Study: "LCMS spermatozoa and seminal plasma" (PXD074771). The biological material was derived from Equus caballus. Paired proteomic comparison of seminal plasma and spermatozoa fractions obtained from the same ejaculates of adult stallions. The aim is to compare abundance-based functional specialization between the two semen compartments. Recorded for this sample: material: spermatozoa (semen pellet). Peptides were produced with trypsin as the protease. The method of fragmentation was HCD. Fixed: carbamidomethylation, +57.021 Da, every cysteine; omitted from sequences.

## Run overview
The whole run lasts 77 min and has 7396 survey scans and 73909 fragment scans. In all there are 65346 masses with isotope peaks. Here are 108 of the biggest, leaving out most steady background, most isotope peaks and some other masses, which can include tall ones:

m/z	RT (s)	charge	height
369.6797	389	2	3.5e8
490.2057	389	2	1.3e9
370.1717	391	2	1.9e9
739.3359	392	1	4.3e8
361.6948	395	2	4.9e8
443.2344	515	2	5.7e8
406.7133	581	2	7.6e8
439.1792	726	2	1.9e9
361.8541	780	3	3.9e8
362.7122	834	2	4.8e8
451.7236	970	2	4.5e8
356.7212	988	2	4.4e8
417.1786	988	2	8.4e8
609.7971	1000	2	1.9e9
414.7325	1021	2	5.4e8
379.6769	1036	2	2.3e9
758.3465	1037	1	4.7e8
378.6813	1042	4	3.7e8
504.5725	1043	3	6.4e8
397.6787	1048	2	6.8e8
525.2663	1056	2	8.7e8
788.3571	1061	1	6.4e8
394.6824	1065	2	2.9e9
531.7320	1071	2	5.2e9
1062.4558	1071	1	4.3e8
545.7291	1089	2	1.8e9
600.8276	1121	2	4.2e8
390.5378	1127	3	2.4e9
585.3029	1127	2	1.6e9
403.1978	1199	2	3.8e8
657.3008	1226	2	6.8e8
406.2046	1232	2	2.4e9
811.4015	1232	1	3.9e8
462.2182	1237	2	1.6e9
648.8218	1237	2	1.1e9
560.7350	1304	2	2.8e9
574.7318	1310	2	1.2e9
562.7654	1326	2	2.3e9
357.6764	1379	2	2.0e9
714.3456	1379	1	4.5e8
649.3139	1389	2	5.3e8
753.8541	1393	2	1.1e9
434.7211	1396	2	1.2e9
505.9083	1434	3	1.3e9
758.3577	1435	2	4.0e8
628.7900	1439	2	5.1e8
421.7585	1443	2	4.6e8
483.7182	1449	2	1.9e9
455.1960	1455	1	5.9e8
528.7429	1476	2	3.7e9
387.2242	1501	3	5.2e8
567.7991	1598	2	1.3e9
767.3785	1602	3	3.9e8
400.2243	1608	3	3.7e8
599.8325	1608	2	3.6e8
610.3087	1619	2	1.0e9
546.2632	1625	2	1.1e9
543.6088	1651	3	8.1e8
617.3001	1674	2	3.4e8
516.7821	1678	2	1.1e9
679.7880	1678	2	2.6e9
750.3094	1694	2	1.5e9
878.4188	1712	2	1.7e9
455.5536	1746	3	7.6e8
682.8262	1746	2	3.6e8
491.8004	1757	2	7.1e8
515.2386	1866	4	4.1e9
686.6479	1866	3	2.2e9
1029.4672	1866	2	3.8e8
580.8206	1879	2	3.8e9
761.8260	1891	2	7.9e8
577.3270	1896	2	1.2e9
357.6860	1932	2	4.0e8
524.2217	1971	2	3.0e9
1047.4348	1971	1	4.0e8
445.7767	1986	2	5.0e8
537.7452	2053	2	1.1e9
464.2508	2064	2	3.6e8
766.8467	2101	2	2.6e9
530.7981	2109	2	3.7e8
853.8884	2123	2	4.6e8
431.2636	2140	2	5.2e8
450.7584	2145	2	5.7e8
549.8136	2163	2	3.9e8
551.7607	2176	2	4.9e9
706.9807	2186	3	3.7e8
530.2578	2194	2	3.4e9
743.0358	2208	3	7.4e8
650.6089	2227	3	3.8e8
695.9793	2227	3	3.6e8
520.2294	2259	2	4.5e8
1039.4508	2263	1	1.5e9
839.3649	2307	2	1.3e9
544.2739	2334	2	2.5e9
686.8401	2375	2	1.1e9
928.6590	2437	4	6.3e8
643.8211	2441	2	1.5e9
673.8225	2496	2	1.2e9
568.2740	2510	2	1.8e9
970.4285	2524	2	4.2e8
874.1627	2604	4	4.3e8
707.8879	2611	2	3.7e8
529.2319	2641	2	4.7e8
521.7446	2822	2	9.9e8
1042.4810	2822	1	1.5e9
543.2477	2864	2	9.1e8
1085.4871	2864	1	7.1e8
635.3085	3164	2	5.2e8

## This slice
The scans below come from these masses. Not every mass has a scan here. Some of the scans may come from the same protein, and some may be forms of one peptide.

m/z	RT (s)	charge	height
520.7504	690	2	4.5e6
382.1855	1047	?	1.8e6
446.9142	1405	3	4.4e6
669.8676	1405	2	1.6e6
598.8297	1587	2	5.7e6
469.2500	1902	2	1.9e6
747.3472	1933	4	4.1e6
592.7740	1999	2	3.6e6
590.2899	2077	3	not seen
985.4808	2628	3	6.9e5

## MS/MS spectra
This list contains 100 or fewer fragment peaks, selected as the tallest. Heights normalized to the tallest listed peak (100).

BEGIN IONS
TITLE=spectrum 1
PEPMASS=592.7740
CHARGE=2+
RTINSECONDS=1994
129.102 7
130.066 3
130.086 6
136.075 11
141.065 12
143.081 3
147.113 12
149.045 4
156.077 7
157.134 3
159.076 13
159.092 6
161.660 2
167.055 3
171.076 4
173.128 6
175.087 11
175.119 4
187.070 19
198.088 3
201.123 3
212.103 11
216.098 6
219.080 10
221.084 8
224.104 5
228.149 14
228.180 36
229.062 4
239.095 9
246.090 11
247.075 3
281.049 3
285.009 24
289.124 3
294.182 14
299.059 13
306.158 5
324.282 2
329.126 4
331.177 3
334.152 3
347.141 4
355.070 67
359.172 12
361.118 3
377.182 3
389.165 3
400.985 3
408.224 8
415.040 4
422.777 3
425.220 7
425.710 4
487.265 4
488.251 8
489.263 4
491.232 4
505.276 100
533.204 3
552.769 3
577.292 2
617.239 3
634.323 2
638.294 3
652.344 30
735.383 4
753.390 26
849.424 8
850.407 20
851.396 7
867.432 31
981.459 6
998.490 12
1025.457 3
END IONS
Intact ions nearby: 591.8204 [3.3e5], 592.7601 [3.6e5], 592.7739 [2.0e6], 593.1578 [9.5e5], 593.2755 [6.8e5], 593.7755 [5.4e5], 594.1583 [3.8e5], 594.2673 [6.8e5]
Proposed peptide: ADMNTFPNFK [0.99]
From: ATP synthase peripheral stalk subunit F6, mitochondrial (A0A9L0R3Z9)
Interpreted peaks:
129.102,y1-H2O
130.086,y1-NH3
147.113,y1
159.076,a2
187.070,b2
198.088,internal NT-H2O
212.103,internal PN
216.098,internal NT
219.080,internal DM-CO
246.090,internal MN
247.075,internal DM
294.182,y2
329.126,internal MNT-H2O
347.141,internal MNT
359.172,internal FPN
361.118,internal DMN
408.224,y3
425.220,y7-H2O²⁺
425.710,y7-NH3²⁺
487.265,y4-H2O
488.251,y4-NH3
491.232,y8-NH3²⁺
505.276,y4
533.204,b5
652.344,y5
735.383,y6-H2O
753.390,y6
849.424,y7-H2O
850.407,y7-NH3
867.432,y7
981.459,y8-NH3
998.490,y8

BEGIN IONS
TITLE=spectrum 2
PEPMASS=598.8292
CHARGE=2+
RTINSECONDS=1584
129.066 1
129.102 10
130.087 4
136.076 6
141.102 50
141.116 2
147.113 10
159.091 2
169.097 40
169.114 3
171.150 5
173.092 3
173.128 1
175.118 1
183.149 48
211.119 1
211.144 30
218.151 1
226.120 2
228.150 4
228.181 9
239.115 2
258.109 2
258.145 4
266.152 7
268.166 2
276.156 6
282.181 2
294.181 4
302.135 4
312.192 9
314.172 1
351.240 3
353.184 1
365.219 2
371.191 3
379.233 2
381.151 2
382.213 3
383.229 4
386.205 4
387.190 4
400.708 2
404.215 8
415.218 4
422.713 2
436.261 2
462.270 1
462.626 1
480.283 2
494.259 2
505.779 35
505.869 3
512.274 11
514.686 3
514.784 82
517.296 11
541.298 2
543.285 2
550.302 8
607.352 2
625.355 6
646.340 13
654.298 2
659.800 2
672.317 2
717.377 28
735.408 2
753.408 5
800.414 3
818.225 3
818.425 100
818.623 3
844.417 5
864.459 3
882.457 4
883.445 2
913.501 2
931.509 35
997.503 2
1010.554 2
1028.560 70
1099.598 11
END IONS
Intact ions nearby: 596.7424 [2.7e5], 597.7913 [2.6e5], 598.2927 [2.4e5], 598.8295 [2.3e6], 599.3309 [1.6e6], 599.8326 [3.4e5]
Proposed peptide: PAPLTAEIQEK [0.99]
From: Dipeptidyl peptidase 1 (CTSC, A0A3Q2LHV6)
Interpreted peaks:
129.102,y1-H2O
130.087,y1-NH3
141.102,a2
147.113,y1
169.097,b2
173.092,internal TA
183.149,internal PL-CO
211.144,internal PL
258.109,internal QE
258.145,y2-H2O
266.152,b3
276.156,y2
282.181,internal APL
294.181,internal PLT-H2O
302.135,internal TAE
312.192,internal PLT
314.172,internal AEI
351.240,a4
353.184,internal EIQ-H2O
371.191,internal EIQ
379.233,b4
383.229,internal APLT
386.205,y3-H2O
387.190,y3-NH3
400.708,y7-H2O²⁺
404.215,y3
415.218,internal LTAE
462.270,b5-H2O
480.283,b5
505.779,y9-H2O²⁺
512.274,internal PLTAE
514.784,y9²⁺
517.296,y4
541.298,y10-H2O²⁺
550.302,y10²⁺
625.355,internal PLTAEI
646.340,y5
717.377,y6
800.414,y7-H2O
818.425,y7
913.501,y8-H2O
931.509,y8
1010.554,y9-H2O
1028.560,y9
1099.598,y10

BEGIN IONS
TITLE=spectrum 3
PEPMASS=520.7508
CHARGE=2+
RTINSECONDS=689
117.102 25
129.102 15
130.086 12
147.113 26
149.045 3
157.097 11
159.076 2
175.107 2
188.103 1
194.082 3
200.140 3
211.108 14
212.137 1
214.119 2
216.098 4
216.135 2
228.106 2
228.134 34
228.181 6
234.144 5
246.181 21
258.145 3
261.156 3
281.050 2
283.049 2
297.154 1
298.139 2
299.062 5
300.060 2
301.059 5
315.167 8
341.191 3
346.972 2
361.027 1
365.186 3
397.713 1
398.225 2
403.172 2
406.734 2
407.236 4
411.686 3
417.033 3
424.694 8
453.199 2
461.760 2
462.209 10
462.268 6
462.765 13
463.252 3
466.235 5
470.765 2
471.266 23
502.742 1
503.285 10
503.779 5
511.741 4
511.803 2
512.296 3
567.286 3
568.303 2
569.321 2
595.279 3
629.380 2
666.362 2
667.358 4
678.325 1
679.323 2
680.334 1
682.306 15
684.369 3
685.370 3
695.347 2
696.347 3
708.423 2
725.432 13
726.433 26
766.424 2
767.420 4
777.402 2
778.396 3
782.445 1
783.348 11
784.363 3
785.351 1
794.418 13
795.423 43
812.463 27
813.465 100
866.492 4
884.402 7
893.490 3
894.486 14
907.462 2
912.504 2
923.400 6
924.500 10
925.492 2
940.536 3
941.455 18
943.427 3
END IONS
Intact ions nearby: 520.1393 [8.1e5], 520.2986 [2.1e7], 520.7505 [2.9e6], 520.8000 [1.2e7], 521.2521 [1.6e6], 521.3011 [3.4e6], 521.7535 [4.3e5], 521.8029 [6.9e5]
Proposed peptide: VGTTSETMSK [0.99]
From: Dipeptidyl peptidase 1 (CTSC, A0A3Q2LHV6)
Interpreted peaks:
129.102,a2
130.086,y1-NH3
147.113,y1
157.097,b2
216.135,y2-H2O
234.144,y2
258.145,b3
298.139,y5²⁺
365.186,y3
462.209,y9-H2O²⁺
466.235,y4
511.741,precursor-H2O²⁺
595.279,y5
682.306,y6
783.348,y7
884.402,y8
Further peaks fit a co-eluting peptide: VQSPRPEVK, 2+, precursor 520.30. Ions: b2 228.134, y2 246.181, b3 315.167, y6 725.432, b7 794.418, y7 812.463, b8 893.490

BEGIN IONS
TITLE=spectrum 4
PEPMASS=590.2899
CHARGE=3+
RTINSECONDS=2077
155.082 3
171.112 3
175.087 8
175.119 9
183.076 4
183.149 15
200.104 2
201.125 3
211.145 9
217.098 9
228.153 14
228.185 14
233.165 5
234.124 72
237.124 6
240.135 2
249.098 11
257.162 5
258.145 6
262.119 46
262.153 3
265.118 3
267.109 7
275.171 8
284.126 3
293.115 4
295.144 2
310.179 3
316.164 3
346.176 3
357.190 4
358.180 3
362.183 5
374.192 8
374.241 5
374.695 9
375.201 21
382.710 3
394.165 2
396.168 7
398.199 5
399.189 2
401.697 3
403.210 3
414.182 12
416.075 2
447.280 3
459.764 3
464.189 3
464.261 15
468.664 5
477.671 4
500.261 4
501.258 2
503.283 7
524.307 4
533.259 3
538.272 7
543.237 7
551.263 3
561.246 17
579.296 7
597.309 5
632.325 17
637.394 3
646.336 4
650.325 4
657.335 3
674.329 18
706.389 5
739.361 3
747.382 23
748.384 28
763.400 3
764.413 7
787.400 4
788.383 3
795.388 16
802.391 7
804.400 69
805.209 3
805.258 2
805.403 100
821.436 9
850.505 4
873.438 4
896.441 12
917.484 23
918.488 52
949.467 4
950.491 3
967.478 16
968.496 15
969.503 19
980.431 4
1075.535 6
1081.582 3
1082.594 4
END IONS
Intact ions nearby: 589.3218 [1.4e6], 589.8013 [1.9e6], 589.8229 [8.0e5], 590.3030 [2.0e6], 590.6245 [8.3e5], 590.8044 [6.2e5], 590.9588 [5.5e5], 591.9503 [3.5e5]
Proposed peptide: EHFFLQATYEEVQK [0.99]
From: Inactive ribonuclease-like protein 9 (RNASE9, A0A9L0S817)
Interpreted peaks:
249.098,b2-H2O
257.162,y2-H2O
258.145,y2-NH3
267.109,b2
275.171,y2
374.241,y3
396.168,b3-H2O
398.199,y6²⁺
401.697,b6²⁺
414.182,b3
503.283,y4
543.237,b4-H2O
561.246,b4
632.325,y5
646.336,a5
674.329,b5
795.388,y6
802.391,b6
873.438,b7
896.441,y7
949.467,y8-H2O
967.478,y8
Further peaks fit a co-eluting peptide: NFIGPADAAFR, 2+, precursor 589.80. Ions: y1 175.119, b2 262.119, b3 375.201, y4 464.261, y6 650.325, y7 747.382, y8 804.400, y9 917.484

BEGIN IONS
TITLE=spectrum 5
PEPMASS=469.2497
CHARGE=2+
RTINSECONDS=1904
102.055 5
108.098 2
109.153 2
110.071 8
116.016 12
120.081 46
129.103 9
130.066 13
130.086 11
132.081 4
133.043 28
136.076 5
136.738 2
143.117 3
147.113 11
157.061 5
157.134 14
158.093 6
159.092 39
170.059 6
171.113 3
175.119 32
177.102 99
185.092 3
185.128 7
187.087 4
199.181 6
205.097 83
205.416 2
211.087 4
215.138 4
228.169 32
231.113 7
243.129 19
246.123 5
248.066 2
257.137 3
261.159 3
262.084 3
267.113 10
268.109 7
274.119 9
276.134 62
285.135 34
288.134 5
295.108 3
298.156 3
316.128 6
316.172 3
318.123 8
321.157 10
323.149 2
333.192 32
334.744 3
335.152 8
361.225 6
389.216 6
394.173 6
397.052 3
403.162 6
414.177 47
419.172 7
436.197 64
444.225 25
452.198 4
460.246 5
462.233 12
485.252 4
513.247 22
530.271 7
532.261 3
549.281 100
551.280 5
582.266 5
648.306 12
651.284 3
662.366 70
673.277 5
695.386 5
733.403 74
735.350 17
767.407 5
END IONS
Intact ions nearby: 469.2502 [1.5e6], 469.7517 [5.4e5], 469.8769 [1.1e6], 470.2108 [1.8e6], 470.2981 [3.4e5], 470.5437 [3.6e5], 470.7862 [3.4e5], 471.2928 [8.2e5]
Proposed peptide: GFALITCR [0.99]
From: Inactive ribonuclease-like protein 9 (RNASE9, A0A9L0S817)
Interpreted peaks:
120.081,F immonium
133.043,C(cam) immonium
157.134,internal AL-CO
158.093,y1-NH3
175.119,y1
177.102,a2
185.128,internal AL
187.087,b2-H2O
205.097,b2
215.138,internal IT
262.084,internal TC
276.134,b3
318.123,y2-NH3
335.152,y2
361.225,a4
389.216,b4
419.172,y3-NH3
436.197,y3
460.246,precursor-H2O²⁺
549.281,y4
662.366,y5
733.403,y6
Further peaks fit a co-eluting peptide: FHEVCSWEWK, 3+, precursor 469.88. Ions: y1 147.113, b2 285.135, y2 333.192, b3 414.177, y3 462.233, b4 513.247, b5 673.277, y5 735.350

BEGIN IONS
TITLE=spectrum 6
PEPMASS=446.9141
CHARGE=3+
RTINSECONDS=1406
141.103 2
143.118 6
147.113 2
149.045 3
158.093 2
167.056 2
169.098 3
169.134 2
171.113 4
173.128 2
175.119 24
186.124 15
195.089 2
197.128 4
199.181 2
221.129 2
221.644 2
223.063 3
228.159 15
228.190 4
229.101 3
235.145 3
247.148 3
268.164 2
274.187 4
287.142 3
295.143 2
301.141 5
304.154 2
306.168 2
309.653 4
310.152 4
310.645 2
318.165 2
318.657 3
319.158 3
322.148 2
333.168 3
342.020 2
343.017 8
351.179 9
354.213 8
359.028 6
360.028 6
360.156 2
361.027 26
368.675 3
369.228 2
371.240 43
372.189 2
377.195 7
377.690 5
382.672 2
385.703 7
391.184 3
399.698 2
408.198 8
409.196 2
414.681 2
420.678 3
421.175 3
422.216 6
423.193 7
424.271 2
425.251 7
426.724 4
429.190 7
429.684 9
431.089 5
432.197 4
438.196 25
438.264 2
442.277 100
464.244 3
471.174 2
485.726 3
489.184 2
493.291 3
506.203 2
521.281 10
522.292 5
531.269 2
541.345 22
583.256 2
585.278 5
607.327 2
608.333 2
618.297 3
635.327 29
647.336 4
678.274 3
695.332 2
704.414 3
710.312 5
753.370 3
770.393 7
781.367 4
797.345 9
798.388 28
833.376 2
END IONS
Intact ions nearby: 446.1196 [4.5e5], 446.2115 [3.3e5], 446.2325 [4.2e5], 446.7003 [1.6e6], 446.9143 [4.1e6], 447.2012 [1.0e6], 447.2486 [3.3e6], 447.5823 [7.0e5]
Proposed peptide: NVHGINYVAPVR [0.99]
From: Dipeptidyl peptidase 1 (CTSC, A0A3Q2LHV6)
Interpreted peaks:
141.103,internal AP-CO
143.118,internal GI-CO
158.093,y1-NH3
169.098,internal AP
169.134,internal PV-CO
171.113,internal GI
175.119,y1
186.124,y3²⁺
195.089,internal HG
197.128,internal PV
221.644,y4²⁺
268.164,internal VAP
274.187,y2
309.653,b6-NH3²⁺
318.165,b6²⁺
333.168,b3-H2O
351.179,b3
354.213,y3-NH3
371.240,y3
391.184,b7-NH3²⁺
399.698,b7²⁺
408.198,b4
422.216,internal HGIN
425.251,y4-NH3
442.277,y4
493.291,a5
521.281,b5
541.345,y5
607.327,a6
618.297,b6-NH3
635.327,b6
704.414,y6
770.393,a7
781.367,b7-NH3
798.388,b7

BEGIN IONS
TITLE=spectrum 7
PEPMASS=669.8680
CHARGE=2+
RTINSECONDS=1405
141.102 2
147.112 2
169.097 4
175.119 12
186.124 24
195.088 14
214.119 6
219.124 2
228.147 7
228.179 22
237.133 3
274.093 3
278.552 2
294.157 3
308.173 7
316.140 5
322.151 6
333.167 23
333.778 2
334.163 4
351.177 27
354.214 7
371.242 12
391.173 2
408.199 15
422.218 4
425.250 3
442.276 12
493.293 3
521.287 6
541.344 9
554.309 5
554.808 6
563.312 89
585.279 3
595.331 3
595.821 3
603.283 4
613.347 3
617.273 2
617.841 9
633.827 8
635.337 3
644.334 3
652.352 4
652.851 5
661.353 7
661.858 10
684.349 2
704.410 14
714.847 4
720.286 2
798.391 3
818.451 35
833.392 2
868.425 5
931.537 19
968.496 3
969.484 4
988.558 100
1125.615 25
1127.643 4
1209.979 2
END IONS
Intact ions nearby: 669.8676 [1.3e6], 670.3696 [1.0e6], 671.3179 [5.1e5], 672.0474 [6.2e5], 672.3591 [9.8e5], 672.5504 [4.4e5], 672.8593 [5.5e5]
Same neutral mass as scan 6, at another charge and at about the same time. The peaks in common include that scan's b4, b5, b7, y1, y3, y4, y5 and y6.
Proposed peptide: NVHGINYVAPVR [0.99]
From: Dipeptidyl peptidase 1 (CTSC, A0A3Q2LHV6)
Interpreted peaks:
141.102,internal AP-CO
169.097,internal AP
175.119,y1
186.124,a2
195.088,internal HG
214.119,b2
237.133,internal VH
294.157,internal VHG
308.173,internal HGI
333.167,b3-H2O
351.177,b3
354.214,y3-NH3
371.242,y3
391.173,b4-NH3
408.199,b4
422.218,internal HGIN
425.250,y4-NH3
442.276,y4
521.287,b5
541.344,y5
563.312,y10²⁺
661.353,precursor-NH3²⁺
661.858,precursor-NH3²⁺ iso1
704.410,y6
798.391,b7
818.451,y7
931.537,y8
968.496,b9
988.558,y9
1125.615,y10

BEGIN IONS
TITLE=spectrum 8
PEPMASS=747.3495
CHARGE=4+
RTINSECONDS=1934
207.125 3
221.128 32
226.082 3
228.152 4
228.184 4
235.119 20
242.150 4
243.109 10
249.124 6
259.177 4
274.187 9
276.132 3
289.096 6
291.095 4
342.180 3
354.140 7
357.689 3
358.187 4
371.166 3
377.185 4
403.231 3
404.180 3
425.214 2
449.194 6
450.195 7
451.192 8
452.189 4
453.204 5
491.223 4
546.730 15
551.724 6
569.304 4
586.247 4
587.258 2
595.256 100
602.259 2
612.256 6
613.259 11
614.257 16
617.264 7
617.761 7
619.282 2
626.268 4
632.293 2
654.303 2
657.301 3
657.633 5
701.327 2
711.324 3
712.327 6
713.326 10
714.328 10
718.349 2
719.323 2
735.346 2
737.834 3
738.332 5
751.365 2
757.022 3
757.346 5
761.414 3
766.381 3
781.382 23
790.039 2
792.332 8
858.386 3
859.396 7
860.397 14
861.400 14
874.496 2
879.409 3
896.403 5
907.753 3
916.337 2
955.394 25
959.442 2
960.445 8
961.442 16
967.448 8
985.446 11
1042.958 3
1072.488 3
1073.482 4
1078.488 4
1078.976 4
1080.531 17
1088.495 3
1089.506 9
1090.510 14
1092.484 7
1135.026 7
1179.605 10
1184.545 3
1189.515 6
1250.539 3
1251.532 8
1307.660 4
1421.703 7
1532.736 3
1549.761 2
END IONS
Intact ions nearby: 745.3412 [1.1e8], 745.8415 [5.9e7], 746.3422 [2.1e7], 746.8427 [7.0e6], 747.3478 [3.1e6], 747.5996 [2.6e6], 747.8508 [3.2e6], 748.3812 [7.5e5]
Proposed peptide: TFQNQVLADPDRPLSDPHYCNDEVR [0.99]
From: Inactive ribonuclease-like protein 9 (RNASE9, A0A9L0S817)
Interpreted peaks:
221.128,a2
249.124,b2
274.187,y2
342.180,internal NQV
371.166,internal QNQ
377.185,b3
403.231,y3
491.223,b4
546.730,y8²⁺
586.247,y9-H2O²⁺
595.256,y9²⁺
602.259,b5-NH3
619.282,b5
632.293,y5
657.301,y16³⁺
657.633,y16³⁺ iso1
701.327,b6-NH3
718.349,b6
719.323,y18³⁺
757.022,y19³⁺
790.039,y20³⁺
792.332,y6
879.409,y14²⁺
955.394,y7
985.446,y16²⁺
1042.958,y17²⁺
1078.488,y18²⁺
1089.506,b19-NH3²⁺
1135.026,y19²⁺
1184.545,y20²⁺
1189.515,y9

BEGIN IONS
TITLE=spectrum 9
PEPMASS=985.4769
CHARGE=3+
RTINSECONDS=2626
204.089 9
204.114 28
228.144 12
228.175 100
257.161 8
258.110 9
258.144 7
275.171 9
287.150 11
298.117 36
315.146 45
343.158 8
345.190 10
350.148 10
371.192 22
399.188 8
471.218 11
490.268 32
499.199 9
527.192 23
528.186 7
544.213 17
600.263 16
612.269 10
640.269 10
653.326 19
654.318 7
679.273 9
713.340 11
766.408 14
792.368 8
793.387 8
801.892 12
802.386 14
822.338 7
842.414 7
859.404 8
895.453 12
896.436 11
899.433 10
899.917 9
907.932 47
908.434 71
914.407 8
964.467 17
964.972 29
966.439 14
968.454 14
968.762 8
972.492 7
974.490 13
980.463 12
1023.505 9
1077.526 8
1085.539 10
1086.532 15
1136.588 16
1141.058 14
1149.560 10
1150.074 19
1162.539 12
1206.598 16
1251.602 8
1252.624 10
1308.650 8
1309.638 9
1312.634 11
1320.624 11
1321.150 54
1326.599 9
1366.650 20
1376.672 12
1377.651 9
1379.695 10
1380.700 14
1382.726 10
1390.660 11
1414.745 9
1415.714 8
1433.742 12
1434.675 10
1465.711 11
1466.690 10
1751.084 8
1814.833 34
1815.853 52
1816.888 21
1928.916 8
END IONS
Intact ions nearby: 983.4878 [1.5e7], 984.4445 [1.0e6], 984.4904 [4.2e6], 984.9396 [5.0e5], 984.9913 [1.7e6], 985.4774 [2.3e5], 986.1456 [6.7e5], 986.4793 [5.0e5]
Proposed peptide: WQNDIQEIIPDHVDDLQELYSQQK [0.99]
From: Inactive ribonuclease-like protein 9 (RNASE9, A0A9L0S817)
Interpreted peaks:
257.161,y2-H2O
258.144,y2-NH3
275.171,y2
287.150,a2
298.117,b2-NH3
315.146,b2
343.158,internal NDI
350.148,internal PDH
371.192,internal IQE
471.218,internal QNDI
490.268,y4
527.192,b4-NH3
544.213,b4
640.269,b5-NH3
653.326,y5
766.408,y6
793.387,y13-NH3²⁺
801.892,y13²⁺
802.386,y13²⁺ iso1
859.404,y14²⁺
895.453,y7
899.433,y15-NH3²⁺
907.932,y15²⁺
908.434,y15²⁺ iso1
914.407,b7
964.467,y16²⁺
964.972,y16²⁺ iso1
1023.505,y8
1085.539,y18²⁺
1136.588,y9
1141.058,y19-NH3²⁺
1149.560,y19²⁺
1251.602,y10
1320.624,y22²⁺
1366.650,y11
1465.711,y12
1814.833,y15

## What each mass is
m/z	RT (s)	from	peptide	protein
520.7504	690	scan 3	VGTTSETMSK	CTSC
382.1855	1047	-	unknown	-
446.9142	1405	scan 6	NVHGINYVAPVR	CTSC
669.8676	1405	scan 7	NVHGINYVAPVR	CTSC
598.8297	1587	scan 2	PAPLTAEIQEK	CTSC
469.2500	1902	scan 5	GFALITCR	RNASE9
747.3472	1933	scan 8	TFQNQVLADPDRPLSDPHYCNDEVR	RNASE9
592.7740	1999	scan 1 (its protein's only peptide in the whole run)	ADMNTFPNFK	ATP synthase peripheral stalk subunit F6, mitochondrial (A0A9L0R3Z9) (rests on one peptide)
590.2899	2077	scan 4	EHFFLQATYEEVQK	RNASE9
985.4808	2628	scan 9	WQNDIQEIIPDHVDDLQELYSQQK	RNASE9

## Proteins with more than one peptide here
- Scans 2, 3, 6 and 7: 3 peptides of Dipeptidyl peptidase 1 (CTSC, A0A3Q2LHV6). These scans cover residues 242-251, 317-327 and 339-350 of its 563 residues.
- Scans 4, 5, 8 and 9: 4 peptides of Inactive ribonuclease-like protein 9 (RNASE9, A0A9L0S817). These scans cover residues 59-83, 96-109 and 157-188 of its 201 residues.